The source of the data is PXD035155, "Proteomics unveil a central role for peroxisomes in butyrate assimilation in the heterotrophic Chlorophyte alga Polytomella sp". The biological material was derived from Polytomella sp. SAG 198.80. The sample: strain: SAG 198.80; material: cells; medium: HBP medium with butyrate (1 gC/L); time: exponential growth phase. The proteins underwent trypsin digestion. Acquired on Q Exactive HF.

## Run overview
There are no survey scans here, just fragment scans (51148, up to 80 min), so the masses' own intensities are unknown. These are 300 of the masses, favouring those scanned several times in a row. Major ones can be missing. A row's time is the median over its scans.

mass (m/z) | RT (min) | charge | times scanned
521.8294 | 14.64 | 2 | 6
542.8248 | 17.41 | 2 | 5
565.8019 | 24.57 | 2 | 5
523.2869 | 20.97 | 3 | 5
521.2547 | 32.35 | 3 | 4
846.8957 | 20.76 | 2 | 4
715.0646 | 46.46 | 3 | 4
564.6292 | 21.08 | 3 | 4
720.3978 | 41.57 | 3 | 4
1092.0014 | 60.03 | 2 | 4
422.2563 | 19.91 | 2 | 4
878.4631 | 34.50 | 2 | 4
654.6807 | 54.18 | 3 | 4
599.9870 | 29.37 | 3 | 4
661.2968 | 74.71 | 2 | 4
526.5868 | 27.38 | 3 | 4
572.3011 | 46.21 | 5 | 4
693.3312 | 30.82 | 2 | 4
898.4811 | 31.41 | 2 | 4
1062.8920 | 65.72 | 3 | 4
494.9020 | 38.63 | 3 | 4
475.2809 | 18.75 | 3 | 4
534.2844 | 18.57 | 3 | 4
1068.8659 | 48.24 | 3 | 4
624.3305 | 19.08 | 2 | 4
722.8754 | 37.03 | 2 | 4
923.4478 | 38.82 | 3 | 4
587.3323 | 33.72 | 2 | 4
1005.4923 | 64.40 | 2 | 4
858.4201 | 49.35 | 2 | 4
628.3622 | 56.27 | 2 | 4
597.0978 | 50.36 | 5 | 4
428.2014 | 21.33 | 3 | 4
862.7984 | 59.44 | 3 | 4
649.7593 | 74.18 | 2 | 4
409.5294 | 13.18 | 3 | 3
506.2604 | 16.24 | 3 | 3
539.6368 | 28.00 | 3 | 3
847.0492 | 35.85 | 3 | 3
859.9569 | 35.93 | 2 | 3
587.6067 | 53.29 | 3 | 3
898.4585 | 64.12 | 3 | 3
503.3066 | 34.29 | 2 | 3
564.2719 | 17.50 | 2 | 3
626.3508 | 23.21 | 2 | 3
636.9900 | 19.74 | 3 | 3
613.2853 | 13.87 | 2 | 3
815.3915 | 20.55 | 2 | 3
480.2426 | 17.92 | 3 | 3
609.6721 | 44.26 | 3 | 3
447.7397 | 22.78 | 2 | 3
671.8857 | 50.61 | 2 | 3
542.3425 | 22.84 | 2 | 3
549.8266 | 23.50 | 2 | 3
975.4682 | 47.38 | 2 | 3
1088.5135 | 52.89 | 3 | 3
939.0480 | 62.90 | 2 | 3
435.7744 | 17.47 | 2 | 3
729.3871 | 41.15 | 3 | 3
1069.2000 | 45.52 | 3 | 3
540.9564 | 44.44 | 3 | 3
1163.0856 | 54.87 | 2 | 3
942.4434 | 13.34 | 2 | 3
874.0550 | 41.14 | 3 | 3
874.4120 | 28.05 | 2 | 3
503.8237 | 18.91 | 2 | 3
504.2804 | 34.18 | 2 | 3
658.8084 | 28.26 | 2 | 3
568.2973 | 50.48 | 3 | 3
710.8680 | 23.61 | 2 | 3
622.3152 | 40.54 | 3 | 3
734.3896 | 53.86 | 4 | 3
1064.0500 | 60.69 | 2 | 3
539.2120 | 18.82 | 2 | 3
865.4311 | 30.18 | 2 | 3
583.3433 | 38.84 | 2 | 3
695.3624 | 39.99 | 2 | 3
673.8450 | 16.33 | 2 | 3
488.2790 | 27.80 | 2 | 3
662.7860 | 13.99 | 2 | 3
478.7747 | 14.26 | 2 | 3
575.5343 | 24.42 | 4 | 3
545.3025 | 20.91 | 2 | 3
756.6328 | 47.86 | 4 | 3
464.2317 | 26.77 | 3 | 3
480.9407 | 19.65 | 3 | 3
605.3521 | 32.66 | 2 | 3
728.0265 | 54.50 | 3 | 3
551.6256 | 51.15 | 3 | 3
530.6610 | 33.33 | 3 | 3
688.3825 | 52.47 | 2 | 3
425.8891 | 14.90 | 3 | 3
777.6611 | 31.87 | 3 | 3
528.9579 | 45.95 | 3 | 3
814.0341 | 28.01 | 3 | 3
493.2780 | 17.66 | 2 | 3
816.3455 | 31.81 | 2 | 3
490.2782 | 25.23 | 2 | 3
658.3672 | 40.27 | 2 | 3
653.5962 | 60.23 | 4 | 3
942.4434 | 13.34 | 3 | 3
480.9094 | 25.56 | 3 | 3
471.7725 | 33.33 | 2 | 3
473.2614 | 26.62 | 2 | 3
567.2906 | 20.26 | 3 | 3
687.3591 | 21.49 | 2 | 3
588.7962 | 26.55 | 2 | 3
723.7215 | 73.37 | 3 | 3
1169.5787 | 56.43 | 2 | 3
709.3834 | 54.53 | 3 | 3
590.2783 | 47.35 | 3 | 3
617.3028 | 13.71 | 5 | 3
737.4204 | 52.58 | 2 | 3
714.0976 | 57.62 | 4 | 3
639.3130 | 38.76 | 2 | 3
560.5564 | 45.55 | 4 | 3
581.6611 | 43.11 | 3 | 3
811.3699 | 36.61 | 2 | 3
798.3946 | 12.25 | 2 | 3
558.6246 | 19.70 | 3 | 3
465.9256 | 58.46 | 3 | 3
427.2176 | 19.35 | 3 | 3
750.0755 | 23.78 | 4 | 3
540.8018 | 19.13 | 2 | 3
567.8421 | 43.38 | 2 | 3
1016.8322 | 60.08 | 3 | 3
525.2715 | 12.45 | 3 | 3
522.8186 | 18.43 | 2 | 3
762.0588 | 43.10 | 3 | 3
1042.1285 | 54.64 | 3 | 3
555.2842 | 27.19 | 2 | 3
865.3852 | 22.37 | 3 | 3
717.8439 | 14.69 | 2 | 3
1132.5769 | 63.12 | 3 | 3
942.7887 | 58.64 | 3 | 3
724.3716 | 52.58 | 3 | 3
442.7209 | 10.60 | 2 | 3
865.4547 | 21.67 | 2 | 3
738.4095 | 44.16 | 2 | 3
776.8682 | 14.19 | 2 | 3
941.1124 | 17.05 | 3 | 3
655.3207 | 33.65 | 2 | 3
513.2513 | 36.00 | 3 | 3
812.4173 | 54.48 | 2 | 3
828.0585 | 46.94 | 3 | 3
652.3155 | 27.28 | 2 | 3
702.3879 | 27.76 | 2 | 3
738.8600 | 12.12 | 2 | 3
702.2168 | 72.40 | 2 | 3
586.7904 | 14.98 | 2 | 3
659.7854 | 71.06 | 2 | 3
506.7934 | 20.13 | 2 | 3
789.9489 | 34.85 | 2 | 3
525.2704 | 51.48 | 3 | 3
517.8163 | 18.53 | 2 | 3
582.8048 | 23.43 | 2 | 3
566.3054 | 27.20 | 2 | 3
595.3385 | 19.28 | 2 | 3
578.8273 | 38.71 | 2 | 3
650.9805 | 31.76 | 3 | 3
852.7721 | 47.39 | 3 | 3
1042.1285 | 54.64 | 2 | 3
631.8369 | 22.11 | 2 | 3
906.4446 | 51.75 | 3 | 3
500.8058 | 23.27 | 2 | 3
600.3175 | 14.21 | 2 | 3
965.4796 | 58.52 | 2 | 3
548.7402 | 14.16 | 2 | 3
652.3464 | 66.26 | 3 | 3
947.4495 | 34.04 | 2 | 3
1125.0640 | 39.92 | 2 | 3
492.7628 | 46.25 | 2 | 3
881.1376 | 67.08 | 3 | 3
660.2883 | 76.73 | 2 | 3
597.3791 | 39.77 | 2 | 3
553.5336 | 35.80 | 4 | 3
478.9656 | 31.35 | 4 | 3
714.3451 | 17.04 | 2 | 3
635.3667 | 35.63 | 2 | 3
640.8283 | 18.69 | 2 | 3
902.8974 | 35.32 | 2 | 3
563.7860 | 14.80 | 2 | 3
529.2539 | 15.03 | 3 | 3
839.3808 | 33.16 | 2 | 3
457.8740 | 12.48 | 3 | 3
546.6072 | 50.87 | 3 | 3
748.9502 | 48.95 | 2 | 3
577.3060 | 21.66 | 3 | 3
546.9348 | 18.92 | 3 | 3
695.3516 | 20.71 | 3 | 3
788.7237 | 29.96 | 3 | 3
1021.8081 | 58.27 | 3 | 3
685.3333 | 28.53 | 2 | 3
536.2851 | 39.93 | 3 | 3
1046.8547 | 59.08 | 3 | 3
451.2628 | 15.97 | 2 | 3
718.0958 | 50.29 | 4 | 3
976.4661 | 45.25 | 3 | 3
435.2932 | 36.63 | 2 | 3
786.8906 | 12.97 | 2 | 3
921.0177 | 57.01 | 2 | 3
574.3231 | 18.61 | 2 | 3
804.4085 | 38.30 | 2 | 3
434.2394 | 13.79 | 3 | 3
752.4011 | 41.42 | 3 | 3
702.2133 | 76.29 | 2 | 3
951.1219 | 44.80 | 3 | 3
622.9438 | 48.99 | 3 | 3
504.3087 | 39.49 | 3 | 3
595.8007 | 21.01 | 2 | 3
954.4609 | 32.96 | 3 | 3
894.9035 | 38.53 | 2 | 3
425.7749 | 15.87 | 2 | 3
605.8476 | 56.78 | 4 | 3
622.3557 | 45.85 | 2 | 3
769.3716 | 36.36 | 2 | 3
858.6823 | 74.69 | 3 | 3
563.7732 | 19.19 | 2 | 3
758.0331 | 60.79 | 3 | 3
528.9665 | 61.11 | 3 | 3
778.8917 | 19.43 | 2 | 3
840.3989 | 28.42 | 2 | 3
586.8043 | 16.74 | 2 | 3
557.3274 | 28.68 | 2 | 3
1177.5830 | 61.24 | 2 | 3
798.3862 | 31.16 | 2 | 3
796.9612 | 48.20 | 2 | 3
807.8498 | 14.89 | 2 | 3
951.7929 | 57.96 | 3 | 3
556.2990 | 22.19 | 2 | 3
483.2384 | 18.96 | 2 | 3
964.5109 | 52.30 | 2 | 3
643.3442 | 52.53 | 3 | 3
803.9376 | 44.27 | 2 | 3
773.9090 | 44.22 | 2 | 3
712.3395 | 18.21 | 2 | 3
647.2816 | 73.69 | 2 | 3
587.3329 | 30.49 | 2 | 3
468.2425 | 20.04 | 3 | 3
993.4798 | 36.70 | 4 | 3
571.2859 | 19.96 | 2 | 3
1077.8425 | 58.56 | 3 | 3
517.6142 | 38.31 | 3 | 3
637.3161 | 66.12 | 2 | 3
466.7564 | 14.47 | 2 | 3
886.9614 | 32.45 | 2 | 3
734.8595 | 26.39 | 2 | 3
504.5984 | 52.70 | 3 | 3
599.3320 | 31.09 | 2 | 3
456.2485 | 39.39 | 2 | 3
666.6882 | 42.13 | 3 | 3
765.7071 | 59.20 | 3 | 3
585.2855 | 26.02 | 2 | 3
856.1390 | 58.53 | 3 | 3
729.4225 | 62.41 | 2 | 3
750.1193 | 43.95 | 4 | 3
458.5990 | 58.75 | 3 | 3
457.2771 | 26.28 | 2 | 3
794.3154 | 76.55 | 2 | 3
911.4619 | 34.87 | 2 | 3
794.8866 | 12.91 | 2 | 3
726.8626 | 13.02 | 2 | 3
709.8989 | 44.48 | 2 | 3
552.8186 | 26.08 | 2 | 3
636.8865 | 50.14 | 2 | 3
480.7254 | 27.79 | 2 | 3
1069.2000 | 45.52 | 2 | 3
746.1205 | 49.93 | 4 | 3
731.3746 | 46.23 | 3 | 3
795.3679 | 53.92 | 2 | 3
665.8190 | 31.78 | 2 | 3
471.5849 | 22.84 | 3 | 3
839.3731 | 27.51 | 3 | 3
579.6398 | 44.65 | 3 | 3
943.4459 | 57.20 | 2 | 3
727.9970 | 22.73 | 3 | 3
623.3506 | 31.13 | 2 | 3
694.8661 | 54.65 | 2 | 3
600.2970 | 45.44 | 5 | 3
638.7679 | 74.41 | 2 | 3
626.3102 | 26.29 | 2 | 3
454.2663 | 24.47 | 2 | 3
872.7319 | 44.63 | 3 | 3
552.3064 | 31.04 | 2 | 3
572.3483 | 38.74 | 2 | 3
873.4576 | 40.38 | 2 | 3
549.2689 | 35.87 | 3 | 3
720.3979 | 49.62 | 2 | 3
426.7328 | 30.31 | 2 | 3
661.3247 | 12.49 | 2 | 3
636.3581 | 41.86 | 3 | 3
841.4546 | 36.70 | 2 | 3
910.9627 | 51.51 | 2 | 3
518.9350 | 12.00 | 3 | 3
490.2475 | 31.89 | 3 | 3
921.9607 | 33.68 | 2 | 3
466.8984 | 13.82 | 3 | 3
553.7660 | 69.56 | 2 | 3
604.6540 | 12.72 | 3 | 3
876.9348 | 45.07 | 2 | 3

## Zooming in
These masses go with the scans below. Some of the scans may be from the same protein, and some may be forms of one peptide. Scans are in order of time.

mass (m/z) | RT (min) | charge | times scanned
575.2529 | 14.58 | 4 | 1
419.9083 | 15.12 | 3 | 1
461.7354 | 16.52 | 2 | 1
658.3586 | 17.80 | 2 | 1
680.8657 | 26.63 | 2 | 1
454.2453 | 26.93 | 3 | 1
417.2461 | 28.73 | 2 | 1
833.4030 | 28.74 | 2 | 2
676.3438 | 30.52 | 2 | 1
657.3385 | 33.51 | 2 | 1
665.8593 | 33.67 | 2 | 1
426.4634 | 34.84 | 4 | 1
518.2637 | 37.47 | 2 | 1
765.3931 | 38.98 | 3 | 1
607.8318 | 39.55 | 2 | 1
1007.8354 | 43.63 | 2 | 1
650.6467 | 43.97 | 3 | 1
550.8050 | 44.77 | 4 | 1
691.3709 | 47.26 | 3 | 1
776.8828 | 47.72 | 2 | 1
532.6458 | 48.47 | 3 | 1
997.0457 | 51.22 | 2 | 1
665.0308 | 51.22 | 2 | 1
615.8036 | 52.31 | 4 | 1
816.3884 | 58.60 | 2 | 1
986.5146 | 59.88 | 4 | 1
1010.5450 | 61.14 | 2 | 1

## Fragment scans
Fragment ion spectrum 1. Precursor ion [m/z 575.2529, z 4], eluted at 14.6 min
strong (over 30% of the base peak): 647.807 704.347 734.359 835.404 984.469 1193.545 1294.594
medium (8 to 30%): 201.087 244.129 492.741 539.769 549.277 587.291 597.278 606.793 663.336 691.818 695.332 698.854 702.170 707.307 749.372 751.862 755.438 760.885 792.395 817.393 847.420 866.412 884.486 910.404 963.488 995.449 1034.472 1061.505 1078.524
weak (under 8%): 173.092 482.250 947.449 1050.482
Sequences that fit: no peptide assigned

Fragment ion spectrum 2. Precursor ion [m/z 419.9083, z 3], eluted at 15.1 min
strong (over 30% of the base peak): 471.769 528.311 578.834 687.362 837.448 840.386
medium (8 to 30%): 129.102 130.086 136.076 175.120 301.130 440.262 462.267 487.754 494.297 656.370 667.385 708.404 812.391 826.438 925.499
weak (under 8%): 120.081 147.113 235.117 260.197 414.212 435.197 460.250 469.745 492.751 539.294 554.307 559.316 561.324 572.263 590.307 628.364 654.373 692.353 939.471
Sequences that fit: {"TTIVRPGMLNR": "99%"}
From: NAD(P)-binding domain-containing protein (PPAR00522_LOCUS13218, A0A7S0YM91, Polytomella parva)
Annotated peaks:
- 175.120: y1
- 590.307: y5
- 687.362: y6
- 471.769: y8++
- 528.311: y9++
- 578.834: y10++
- 826.438: y7-NH3
- 925.499: y8-NH3
- 708.404: b7-NH3

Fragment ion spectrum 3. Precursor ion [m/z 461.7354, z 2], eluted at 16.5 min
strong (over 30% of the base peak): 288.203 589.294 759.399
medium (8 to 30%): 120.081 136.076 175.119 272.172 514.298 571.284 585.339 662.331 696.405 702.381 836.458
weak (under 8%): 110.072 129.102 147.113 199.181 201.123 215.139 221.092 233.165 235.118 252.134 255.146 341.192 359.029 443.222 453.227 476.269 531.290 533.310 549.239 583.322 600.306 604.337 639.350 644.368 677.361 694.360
Sequences that fit: {"YGIEGDIR": "85%"}
From: Prostaglandin E synthase 2 (PPAR00522_LOCUS386, A0A7S0Y748, Polytomella parva)
Annotated peaks:
- 175.119: y1
- 288.203: y2
- 589.294: y5
- 702.381: y6
- 759.399: y7
- 221.092: b2
- 443.222: y4-NH3
- 571.284: y5-H2O
- 453.227: parent-NH3++
- 136.076: imm. Y

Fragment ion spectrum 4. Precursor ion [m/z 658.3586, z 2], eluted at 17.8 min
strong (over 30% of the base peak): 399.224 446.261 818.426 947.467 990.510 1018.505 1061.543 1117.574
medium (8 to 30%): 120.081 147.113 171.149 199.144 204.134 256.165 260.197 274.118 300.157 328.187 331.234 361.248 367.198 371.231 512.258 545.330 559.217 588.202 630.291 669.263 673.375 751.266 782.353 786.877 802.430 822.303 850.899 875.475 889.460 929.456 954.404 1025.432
Sequences that fit: {"VVVAEGGEDVTIK": "99%"}
From: Protein-serine/threonine kinase (PPAR00522_LOCUS13645, A0A7S0V6I7, Polytomella parva)
Annotated peaks:
- 147.113: y1
- 260.197: y2
- 361.248: y3
- 818.426: y8
- 947.467: y9
- 1018.505: y10
- 1117.574: y11
- 199.144: b2
- 929.456: y9-H2O
- 171.149: a2
- 300.157: internal VAE
- 399.224: internal VVAE

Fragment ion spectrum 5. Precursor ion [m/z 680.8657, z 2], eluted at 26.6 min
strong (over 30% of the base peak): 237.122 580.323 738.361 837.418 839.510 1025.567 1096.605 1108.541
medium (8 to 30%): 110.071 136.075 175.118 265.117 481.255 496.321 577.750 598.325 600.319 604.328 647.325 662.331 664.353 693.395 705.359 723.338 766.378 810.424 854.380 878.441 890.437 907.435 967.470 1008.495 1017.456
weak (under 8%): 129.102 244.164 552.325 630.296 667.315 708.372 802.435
Sequences that fit: {"TYAGEPFVHVLK": "90%"}
From: Probable N-acetyl-gamma-glutamyl-phosphate reductase, chloroplastic (PPAR00522_LOCUS6612, A0A7S0URU5, Polytomella parva)
Annotated peaks:
- 496.321: y4
- 839.510: y7
- 1025.567: y9
- 1096.605: y10
- 265.117: b2
- 129.102: y1-H2O
- 237.122: a2
- 481.255: internal PFVH
- 580.323: internal PFVHV
- 110.071: imm. H
- 136.075: imm. Y

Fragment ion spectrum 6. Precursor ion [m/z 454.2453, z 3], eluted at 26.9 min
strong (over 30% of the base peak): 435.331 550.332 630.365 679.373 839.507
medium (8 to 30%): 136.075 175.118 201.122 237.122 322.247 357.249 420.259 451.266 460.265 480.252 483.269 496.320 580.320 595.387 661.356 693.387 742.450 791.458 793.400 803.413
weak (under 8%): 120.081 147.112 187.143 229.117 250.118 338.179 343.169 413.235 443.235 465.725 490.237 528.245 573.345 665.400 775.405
Sequences that fit: {"TYAGEPFVHVLK": "90%"}
From: Probable N-acetyl-gamma-glutamyl-phosphate reductase, chloroplastic (PPAR00522_LOCUS6612, A0A7S0URU5, Polytomella parva)
Annotated peaks:
- 147.112: y1
- 496.320: y4
- 595.387: y5
- 742.450: y6
- 839.507: y7
- 420.259: y7++
- 237.122: a2
- 120.081: imm. F
- 136.075: imm. Y

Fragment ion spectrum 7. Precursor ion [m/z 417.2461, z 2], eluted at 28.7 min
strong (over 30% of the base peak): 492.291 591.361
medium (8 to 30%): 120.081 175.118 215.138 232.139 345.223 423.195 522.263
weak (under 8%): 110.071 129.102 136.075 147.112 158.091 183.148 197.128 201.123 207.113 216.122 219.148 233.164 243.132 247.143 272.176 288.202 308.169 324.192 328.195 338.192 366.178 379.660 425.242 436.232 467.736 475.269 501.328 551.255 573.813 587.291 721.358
Sequences that fit: {"ELVFIGR": "90%"}
From: NAD(P)-binding domain-containing protein (PPAR00522_LOCUS13218, A0A7S0YM91, Polytomella parva)
Annotated peaks:
- 175.118: y1
- 232.139: y2
- 345.223: y3
- 492.291: y4
- 591.361: y5
- 243.132: b2
- 158.091: y1-NH3
- 328.195: y3-NH3
- 475.269: y4-NH3
- 324.192: b3-H2O
- 215.138: a2
- 219.148: internal VF-CO
- 247.143: internal VF
- 120.081: imm. F

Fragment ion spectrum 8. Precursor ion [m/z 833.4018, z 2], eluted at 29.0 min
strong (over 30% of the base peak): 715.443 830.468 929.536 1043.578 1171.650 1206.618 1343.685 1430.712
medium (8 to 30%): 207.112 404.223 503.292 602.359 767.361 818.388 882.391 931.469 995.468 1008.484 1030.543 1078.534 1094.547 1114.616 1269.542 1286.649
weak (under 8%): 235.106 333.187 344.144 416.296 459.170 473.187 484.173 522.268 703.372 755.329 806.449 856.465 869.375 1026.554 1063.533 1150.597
Sequences that fit: {"LDDEVVLDSSAIM[Oxidation]SR": "90%"}
From: Prostaglandin E synthase 2 (PPAR00522_LOCUS386, A0A7S0Y748, Polytomella parva)
Annotated peaks:
- 522.268: y4
- 767.361: y7
- 882.391: y8
- 995.468: y9
- 1094.547: y10
- 344.144: b3
- 473.187: b4
- 703.372: y7-CH4SO
- 1030.543: y10-CH4SO

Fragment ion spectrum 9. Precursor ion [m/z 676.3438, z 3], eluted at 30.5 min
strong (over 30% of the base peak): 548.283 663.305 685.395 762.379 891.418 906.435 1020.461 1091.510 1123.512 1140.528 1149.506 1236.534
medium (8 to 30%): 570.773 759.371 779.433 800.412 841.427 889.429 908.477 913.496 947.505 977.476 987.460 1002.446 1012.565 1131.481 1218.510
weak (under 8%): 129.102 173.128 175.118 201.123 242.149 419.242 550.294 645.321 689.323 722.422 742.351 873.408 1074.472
Sequences that fit: none found

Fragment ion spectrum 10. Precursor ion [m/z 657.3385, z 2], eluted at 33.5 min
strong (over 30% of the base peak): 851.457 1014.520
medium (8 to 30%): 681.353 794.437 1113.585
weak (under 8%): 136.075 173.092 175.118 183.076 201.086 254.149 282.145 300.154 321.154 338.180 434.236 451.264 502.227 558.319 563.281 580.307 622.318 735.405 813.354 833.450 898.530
Sequences that fit: {"EAVYGLTEIYR": "99%"}
From: Probable N-acetyl-gamma-glutamyl-phosphate reductase, chloroplastic (PPAR00522_LOCUS6612, A0A7S0URU5, Polytomella parva)
Annotated peaks:
- 175.118: y1
- 338.180: y2
- 451.264: y3
- 580.307: y4
- 681.353: y5
- 794.437: y6
- 851.457: y7
- 1014.520: y8
- 1113.585: y9
- 201.086: b2
- 300.154: b3
- 321.154: y2-NH3
- 434.236: y3-NH3
- 563.281: y4-NH3
- 833.450: y7-H2O
- 183.076: b2-H2O
- 282.145: b3-H2O
- 502.227: b5-H2O
- 173.092: a2
- 136.075: imm. Y

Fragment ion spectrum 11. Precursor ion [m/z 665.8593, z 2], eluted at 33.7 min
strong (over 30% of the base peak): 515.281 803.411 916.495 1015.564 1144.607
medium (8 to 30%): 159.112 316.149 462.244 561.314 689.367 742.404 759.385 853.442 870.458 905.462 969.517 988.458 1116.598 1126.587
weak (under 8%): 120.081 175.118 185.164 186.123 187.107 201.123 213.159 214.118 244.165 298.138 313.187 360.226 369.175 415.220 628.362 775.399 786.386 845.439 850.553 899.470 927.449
Sequences that fit: {"SVEVLNQVWTR": "99%"}
From: 3-dehydroquinate synthase, chloroplastic (PPAR00522_LOCUS8480, A0A7S0UXJ1, Polytomella parva)
Annotated peaks:
- 175.118: y1
- 462.244: y3
- 561.314: y4
- 689.367: y5
- 803.411: y6
- 916.495: y7
- 1015.564: y8
- 1144.607: y9
- 187.107: b2
- 316.149: b3
- 415.220: b4
- 786.386: y6-NH3
- 899.470: y7-NH3
- 1126.587: y9-H2O
- 298.138: b3-H2O
- 159.112: a2
- 185.164: internal VL-CO
- 213.159: internal VL

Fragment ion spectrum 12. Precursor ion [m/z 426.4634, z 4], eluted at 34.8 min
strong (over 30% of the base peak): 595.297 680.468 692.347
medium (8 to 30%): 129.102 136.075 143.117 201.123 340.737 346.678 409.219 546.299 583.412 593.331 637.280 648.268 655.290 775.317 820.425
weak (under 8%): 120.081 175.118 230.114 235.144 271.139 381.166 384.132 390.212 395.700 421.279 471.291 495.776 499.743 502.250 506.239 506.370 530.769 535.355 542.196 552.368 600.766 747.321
Sequences that fit: {"DIMDHTGIKPWFSR": "90%"}
From: Prostaglandin E synthase 2 (PPAR00522_LOCUS386, A0A7S0Y748, Polytomella parva)
Annotated peaks:
- 175.118: y1
- 409.219: y3
- 595.297: y4
- 692.347: y5
- 346.678: y5++
- 495.776: y8++
- 546.299: y9++
- 201.123: a2
- 384.132: internal MDH
- 120.081: imm. F

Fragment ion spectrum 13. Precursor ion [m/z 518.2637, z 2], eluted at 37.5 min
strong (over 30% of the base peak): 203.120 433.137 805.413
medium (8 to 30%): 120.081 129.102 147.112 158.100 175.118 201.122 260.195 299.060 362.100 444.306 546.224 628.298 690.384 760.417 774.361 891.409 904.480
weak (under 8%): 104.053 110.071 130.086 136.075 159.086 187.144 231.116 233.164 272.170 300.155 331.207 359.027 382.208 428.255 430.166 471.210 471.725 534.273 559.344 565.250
Sequences that fit: {"MVDMDALLK": "99%"}
From: NAD(P)-binding domain-containing protein (PPAR00522_LOCUS13218, A0A7S0YM91, Polytomella parva)
Annotated peaks:
- 147.112: y1
- 260.195: y2
- 559.344: y5
- 690.384: y6
- 805.413: y7
- 904.480: y8
- 231.116: b2
- 129.102: y1-H2O
- 130.086: y1-NH3
- 203.120: a2
- 300.155: internal DAL
- 362.100: internal DMD
- 433.137: internal DMDA
- 104.053: imm. M

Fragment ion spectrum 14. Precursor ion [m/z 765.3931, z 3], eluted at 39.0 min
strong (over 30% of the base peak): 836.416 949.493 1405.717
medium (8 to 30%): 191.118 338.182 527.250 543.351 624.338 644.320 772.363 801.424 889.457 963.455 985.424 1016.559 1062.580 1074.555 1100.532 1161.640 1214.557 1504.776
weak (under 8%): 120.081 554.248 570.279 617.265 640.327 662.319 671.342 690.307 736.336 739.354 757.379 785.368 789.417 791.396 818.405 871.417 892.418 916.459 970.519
Sequences that fit: {"AFTDGGLQVDEVILPDGEKYK": "90%"}
From: 3-dehydroquinate synthase, chloroplastic (PPAR00522_LOCUS8480, A0A7S0UXJ1, Polytomella parva)
Annotated peaks:
- 624.338: y5
- 739.354: y6
- 836.416: y7
- 949.493: y8
- 1062.580: y9
- 1161.640: y10
- 1405.717: y12
- 1504.776: y13
- 662.319: b7
- 889.457: b9
- 818.405: y7-H2O
- 772.363: b8-H2O
- 871.417: b9-H2O
- 1214.557: b12-H2O
- 191.118: a2
- 690.307: internal PDGEKY
- 120.081: imm. F

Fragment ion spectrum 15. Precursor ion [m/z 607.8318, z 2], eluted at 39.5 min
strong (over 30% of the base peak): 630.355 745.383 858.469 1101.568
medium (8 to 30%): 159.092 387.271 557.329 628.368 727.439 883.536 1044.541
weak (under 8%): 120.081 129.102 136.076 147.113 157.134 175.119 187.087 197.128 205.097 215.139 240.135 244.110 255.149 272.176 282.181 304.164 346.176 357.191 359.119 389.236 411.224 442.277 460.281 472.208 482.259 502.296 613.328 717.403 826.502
Sequences that fit: {"LGWIDQDLVR": "99%"}
From: 3-dehydroquinate synthase, chloroplastic (PPAR00522_LOCUS8480, A0A7S0UXJ1, Polytomella parva)
Annotated peaks:
- 175.119: y1
- 387.271: y3
- 502.296: y4
- 630.355: y5
- 745.383: y6
- 858.469: y7
- 1044.541: y8
- 1101.568: y9
- 357.191: b3
- 613.328: y5-NH3
- 244.110: internal GW
- 359.119: internal DQD
- 159.092: imm. W

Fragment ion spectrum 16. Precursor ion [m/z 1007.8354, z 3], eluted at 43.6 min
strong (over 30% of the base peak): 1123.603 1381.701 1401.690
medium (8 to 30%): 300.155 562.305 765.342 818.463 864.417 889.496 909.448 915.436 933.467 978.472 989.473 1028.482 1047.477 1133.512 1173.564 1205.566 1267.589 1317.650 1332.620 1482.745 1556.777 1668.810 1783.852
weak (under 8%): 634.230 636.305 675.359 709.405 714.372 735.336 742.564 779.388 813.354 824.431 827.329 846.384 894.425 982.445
Sequences that fit: {"IADVNYDKVDAIFC[Carbamidomethyl]C[Carbamidomethyl]LPHATTQEVIK via the M+1 peak": "50%", "IADVN[Deamidated]YDKVDAIFC[Carbamidomethyl]C[Carbamidomethyl]LPHATTQEVIK": "10%"}
A deamidated peptide is hard to tell from a heavier isotope of the unmodified one.
From: Probable N-acetyl-gamma-glutamyl-phosphate reductase, chloroplastic (PPAR00522_LOCUS6612, A0A7S0URU5, Polytomella parva), if the peptide is right
Annotated peaks (first sequence):
- 818.463: y7
- 889.496: y8
- 1123.603: y10
- 562.305: y10++
- 1556.777: y13
- 300.155: b3
- 1317.650: b12
- 989.473: b17-NH3++
- 636.305: internal PHATTQ

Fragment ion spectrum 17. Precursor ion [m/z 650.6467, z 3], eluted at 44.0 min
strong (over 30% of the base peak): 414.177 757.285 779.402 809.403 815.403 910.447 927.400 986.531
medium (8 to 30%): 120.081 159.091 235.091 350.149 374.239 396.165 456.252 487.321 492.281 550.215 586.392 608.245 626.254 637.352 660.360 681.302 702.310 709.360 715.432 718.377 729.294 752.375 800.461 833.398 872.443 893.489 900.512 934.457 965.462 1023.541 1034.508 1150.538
Sequences that fit: {"EFHPDMIGLTGDFETIK": "99%"}
From: Thioredoxin domain-containing protein (PPAR00522_LOCUS1046, A0A7S0UJQ5, Polytomella parva)
Annotated peaks:
- 637.352: y5
- 752.375: y6
- 809.403: y7
- 910.447: y8
- 1023.541: y9
- 414.177: b3
- 626.254: b5
- 757.285: b6
- 927.400: b8
- 396.165: b3-H2O
- 608.245: b5-H2O
- 729.294: a6
- 120.081: imm. F

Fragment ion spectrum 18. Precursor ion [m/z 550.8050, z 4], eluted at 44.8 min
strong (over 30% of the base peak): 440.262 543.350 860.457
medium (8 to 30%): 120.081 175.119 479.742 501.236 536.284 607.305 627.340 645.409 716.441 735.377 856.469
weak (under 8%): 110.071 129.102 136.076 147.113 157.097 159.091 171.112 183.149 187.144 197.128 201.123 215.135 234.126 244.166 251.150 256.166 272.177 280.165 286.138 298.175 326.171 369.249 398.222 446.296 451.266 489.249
Sequences that fit: {"KFSDVFPHLVTATDVPSLVK": "90%"}
From: Probable N-acetyl-gamma-glutamyl-phosphate reductase, chloroplastic (PPAR00522_LOCUS6612, A0A7S0URU5, Polytomella parva)
Annotated peaks:
- 147.113: y1
- 446.296: y4
- 543.350: y5
- 272.177: y5++
- 479.742: b8++
- 536.284: b9++
- 129.102: y1-H2O
- 627.340: b11-H2O++
- 280.165: internal PSL-H2O
- 298.175: internal PSL
- 451.266: internal HLVT
- 110.071: imm. H
- 120.081: imm. F

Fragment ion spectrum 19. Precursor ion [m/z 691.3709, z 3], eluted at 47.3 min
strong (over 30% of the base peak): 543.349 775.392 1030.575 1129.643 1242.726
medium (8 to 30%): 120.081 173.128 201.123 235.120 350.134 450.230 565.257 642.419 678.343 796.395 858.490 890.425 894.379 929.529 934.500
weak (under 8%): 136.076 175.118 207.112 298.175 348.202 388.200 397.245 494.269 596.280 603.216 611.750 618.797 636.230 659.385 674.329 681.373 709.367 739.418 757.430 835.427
Sequences that fit: {"FSDVFPHLVTATDVPSLVK": "99%"}
From: Probable N-acetyl-gamma-glutamyl-phosphate reductase, chloroplastic (PPAR00522_LOCUS6612, A0A7S0URU5, Polytomella parva)
Annotated peaks:
- 543.349: y5
- 642.419: y6
- 858.490: y8
- 929.529: y9
- 1030.575: y10
- 1129.643: y11
- 1242.726: y12
- 350.134: b3
- 207.112: a2
- 173.128: internal VT-CO
- 201.123: internal VT
- 235.120: internal PH
- 298.175: internal PSL
- 348.202: internal PHL
- 397.245: internal VPSL
- 120.081: imm. F

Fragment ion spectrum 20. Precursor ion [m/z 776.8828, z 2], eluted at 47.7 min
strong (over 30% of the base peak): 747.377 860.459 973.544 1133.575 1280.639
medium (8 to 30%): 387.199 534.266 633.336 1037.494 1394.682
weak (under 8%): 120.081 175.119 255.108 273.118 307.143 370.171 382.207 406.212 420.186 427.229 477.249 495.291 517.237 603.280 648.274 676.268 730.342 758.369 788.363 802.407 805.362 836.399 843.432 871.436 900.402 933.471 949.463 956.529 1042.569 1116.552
Sequences that fit: {"GTNFC[Carbamidomethyl]LINVFPDR": "99%"}
From: Probable N-acetyl-gamma-glutamyl-phosphate reductase, chloroplastic (PPAR00522_LOCUS6612, A0A7S0URU5, Polytomella parva)
Annotated peaks:
- 175.119: y1
- 387.199: y3
- 534.266: y4
- 633.336: y5
- 747.377: y6
- 860.459: y7
- 973.544: y8
- 1133.575: y9
- 1280.639: y10
- 1394.682: y11
- 273.118: b3
- 420.186: b4
- 370.171: y3-NH3
- 517.237: y4-NH3
- 730.342: y6-NH3
- 843.432: y7-NH3
- 956.529: y8-NH3
- 1116.552: y9-NH3
- 255.108: b3-H2O
- 676.268: b6-NH3
- 120.081: imm. F

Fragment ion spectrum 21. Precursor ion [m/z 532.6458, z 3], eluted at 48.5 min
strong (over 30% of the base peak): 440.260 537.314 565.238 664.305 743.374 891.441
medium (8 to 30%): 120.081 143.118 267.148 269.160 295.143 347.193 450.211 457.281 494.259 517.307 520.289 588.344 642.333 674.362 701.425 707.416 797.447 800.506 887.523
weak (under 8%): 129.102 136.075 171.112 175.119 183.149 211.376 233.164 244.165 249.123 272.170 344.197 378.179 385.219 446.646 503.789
Sequences that fit: {"FLTPLHSVIASLAAR": "90%"}
From: Uncharacterized protein (PPAR00522_LOCUS17360, A0A7S0VEF9, Polytomella parva)
Annotated peaks:
- 175.119: y1
- 517.307: y5
- 588.344: y6
- 701.425: y7
- 800.506: y8
- 887.523: y9
- 503.789: y10-H2O++
- 344.197: b3-H2O
- 233.164: a2
- 120.081: imm. F

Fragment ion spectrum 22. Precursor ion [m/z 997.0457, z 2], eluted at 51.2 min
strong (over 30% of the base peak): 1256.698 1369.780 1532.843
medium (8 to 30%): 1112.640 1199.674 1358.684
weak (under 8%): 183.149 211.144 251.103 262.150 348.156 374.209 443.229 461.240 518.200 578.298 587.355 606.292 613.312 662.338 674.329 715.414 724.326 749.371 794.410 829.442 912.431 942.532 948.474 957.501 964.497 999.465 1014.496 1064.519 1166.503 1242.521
Sequences that fit: {"SYPIYIGSGLLNQGELIR": "99%"}
From: 3-dehydroquinate synthase, chloroplastic (PPAR00522_LOCUS8480, A0A7S0UXJ1, Polytomella parva)
Annotated peaks:
- 587.355: y5
- 715.414: y6
- 942.532: y8
- 1112.640: y10
- 1199.674: y11
- 1256.698: y12
- 1369.780: y13
- 1532.843: y14
- 251.103: b2
- 348.156: b3
- 461.240: b4
- 794.410: b7
- 443.229: b4-H2O
- 606.292: b5-H2O
- 183.149: internal PI-CO
- 211.144: internal PI
- 374.209: internal YPI

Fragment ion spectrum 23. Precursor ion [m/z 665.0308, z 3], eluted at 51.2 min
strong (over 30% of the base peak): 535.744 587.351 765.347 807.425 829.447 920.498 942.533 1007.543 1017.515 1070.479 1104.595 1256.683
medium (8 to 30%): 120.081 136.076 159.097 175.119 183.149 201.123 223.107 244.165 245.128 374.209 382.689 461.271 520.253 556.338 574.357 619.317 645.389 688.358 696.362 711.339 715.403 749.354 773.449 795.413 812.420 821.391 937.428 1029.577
Same neutral mass as scan 22, at another charge and at about the same time. Shared peaks include scan 22's y5, y6, y8 and y12.
Sequences that fit: {"SYPIYIGSGLLNQGELIR": "90%"}
From: 3-dehydroquinate synthase, chloroplastic (PPAR00522_LOCUS8480, A0A7S0UXJ1, Polytomella parva)
Annotated peaks:
- 175.119: y1
- 587.351: y5
- 715.403: y6
- 829.447: y7
- 942.533: y8
- 1256.683: y12
- 812.420: y7-NH3
- 223.107: a2
- 374.209: internal YPI
- 136.076: imm. Y

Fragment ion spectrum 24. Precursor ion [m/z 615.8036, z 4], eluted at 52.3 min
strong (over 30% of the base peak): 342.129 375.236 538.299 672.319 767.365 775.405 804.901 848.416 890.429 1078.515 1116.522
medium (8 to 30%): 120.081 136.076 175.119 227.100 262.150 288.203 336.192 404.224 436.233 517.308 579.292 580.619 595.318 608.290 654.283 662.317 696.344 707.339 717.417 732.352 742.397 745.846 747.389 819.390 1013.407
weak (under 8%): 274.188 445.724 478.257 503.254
Sequences that fit: {"SNSLHDLPDVHQFLDGFYLSR": "99%"}
From: Protein-serine/threonine kinase (PPAR00522_LOCUS13645, A0A7S0V6I7, Polytomella parva)
Annotated peaks:
- 175.119: y1
- 262.150: y2
- 375.236: y3
- 538.299: y4
- 654.283: b6
- 767.365: b7
- 1078.515: b10
- 608.290: b11++
- 672.319: b12++
- 120.081: imm. F
- 136.076: imm. Y

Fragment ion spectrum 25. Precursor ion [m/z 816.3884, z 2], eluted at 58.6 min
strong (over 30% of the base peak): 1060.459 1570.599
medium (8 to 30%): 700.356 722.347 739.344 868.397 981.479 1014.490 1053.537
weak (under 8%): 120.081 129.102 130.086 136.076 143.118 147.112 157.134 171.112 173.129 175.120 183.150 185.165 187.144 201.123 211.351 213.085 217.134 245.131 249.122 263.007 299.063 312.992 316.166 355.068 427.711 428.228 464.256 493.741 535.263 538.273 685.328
Sequences that fit: no confident match

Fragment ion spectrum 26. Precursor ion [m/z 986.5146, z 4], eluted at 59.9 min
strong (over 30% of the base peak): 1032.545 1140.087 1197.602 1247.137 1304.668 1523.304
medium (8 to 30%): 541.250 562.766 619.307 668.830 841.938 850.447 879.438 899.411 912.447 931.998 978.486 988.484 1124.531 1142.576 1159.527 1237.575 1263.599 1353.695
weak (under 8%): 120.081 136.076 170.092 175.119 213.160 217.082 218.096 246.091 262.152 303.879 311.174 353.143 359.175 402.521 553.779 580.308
Sequences that fit: {"NMIGAFHQPQLVLVDTDSLYSLPDRELASGLSEVVK via the M+1 peak": "90%"}
From: 3-dehydroquinate synthase, chloroplastic (PPAR00522_LOCUS8480, A0A7S0UXJ1, Polytomella parva)
Annotated peaks:
- 931.998: y17++
- 1140.087: y21++
- 1197.602: y22++
- 1247.137: y23++
- 246.091: b2
- 359.175: b3
- 899.411: b8
- 1124.531: b10
- 562.766: b10++
- 619.307: b11++
- 841.938: y16-NH3++
- 218.096: a2
- 213.160: internal LV
- 217.082: internal DT
- 120.081: imm. F
- 136.076: imm. Y

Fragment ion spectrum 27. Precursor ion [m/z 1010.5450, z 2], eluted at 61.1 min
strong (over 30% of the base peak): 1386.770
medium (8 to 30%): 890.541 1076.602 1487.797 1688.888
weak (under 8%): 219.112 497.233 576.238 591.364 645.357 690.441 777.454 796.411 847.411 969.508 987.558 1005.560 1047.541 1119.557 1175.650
Sequences that fit: {"AFLGGSTPNVADLSVFGVLR": "99%"}
From: Prostaglandin E synthase 2 (PPAR00522_LOCUS386, A0A7S0Y748, Polytomella parva)
Annotated peaks:
- 591.364: y5
- 690.441: y6
- 777.454: y7
- 890.541: y8
- 1005.560: y9
- 1076.602: y10
- 1175.650: y11
- 645.357: y12++
- 1386.770: y13
- 1487.797: y14
- 1688.888: y17
- 219.112: b2
- 987.558: y9-H2O
- 497.233: internal PNVAD

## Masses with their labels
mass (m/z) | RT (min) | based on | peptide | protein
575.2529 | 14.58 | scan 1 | unknown | -
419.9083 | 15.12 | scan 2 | TTIVRPGMLNR | NAD(P)-binding domain-containing protein (A0A7S0YM91)
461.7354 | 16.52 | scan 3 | YGIEGDIR | Prostaglandin E synthase 2 (A0A7S0Y748)
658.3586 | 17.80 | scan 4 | VVVAEGGEDVTIK | Protein-serine/threonine kinase (A0A7S0V6I7)
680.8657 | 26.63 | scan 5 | TYAGEPFVHVLK | Probable N-acetyl-gamma-glutamyl-phosphate reductase, chloroplastic (A0A7S0URU5)
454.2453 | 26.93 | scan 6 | TYAGEPFVHVLK | Probable N-acetyl-gamma-glutamyl-phosphate reductase, chloroplastic (A0A7S0URU5)
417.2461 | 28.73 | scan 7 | ELVFIGR | NAD(P)-binding domain-containing protein (A0A7S0YM91)
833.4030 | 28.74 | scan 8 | LDDEVVLDSSAIM[Oxidation]SR | Prostaglandin E synthase 2 (A0A7S0Y748)
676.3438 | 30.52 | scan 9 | unknown | -
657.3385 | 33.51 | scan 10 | EAVYGLTEIYR | Probable N-acetyl-gamma-glutamyl-phosphate reductase, chloroplastic (A0A7S0URU5)
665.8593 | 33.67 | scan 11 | SVEVLNQVWTR | 3-dehydroquinate synthase, chloroplastic (A0A7S0UXJ1)
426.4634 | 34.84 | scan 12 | DIMDHTGIKPWFSR | Prostaglandin E synthase 2 (A0A7S0Y748)
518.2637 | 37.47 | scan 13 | MVDMDALLK | NAD(P)-binding domain-containing protein (A0A7S0YM91)
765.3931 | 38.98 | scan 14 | AFTDGGLQVDEVILPDGEKYK | 3-dehydroquinate synthase, chloroplastic (A0A7S0UXJ1)
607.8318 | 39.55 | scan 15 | LGWIDQDLVR | 3-dehydroquinate synthase, chloroplastic (A0A7S0UXJ1)
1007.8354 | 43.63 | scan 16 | IADVNYDKVDAIFC[Carbamidomethyl]C[Carbamidomethyl]LPHATTQEVIK via the M+1 peak (only a guess) | Probable N-acetyl-gamma-glutamyl-phosphate reductase, chloroplastic (A0A7S0URU5), if the peptide is right
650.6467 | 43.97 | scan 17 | EFHPDMIGLTGDFETIK | Thioredoxin domain-containing protein (A0A7S0UJQ5)
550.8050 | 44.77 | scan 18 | KFSDVFPHLVTATDVPSLVK | Probable N-acetyl-gamma-glutamyl-phosphate reductase, chloroplastic (A0A7S0URU5)
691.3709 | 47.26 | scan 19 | FSDVFPHLVTATDVPSLVK | Probable N-acetyl-gamma-glutamyl-phosphate reductase, chloroplastic (A0A7S0URU5)
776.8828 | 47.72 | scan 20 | GTNFC[Carbamidomethyl]LINVFPDR | Probable N-acetyl-gamma-glutamyl-phosphate reductase, chloroplastic (A0A7S0URU5)
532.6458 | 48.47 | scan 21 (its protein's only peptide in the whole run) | FLTPLHSVIASLAAR | Uncharacterized protein (A0A7S0VEF9) (rests on one peptide)
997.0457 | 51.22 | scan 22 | SYPIYIGSGLLNQGELIR | 3-dehydroquinate synthase, chloroplastic (A0A7S0UXJ1)
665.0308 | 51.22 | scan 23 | SYPIYIGSGLLNQGELIR | 3-dehydroquinate synthase, chloroplastic (A0A7S0UXJ1)
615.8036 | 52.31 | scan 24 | SNSLHDLPDVHQFLDGFYLSR | Protein-serine/threonine kinase (A0A7S0V6I7)
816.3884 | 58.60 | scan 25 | unknown | -
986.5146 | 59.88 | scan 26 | NMIGAFHQPQLVLVDTDSLYSLPDRELASGLSEVVK via the M+1 peak | 3-dehydroquinate synthase, chloroplastic (A0A7S0UXJ1)
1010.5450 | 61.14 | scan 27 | AFLGGSTPNVADLSVFGVLR | Prostaglandin E synthase 2 (A0A7S0Y748)

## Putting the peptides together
- Scans 2, 7 and 13: 3 peptides of NAD(P)-binding domain-containing protein (PPAR00522_LOCUS13218, A0A7S0YM91, Polytomella parva). These scans cover residues 28-34, 158-168 and 215-223 of its 229 residues.
- Scans 3, 8, 12 and 27: 4 peptides of Prostaglandin E synthase 2 (PPAR00522_LOCUS386, A0A7S0Y748, Polytomella parva). These scans cover residues 148-162, 297-304, 322-341 and 351-364 of its 379 residues.
- Scans 4 and 24: 2 peptides of Protein-serine/threonine kinase (PPAR00522_LOCUS13645, A0A7S0V6I7, Polytomella parva). These scans cover residues 164-184 and 288-300 of its 391 residues.
- Scans 5, 6, 10, 18, 19 and 20: 5 peptides of Probable N-acetyl-gamma-glutamyl-phosphate reductase, chloroplastic (PPAR00522_LOCUS6612, A0A7S0URU5, Polytomella parva). These scans cover residues 73-92, 157-167, 297-308 and 320-332 of its 377 residues. Scan 16 may belong here too.
- Scans 11, 14, 15, 22, 23 and 26: 5 peptides of 3-dehydroquinate synthase, chloroplastic (PPAR00522_LOCUS8480, A0A7S0UXJ1, Polytomella parva). These scans cover residues 64-81, 110-141, 206-241 and 336-345 of its 416 residues.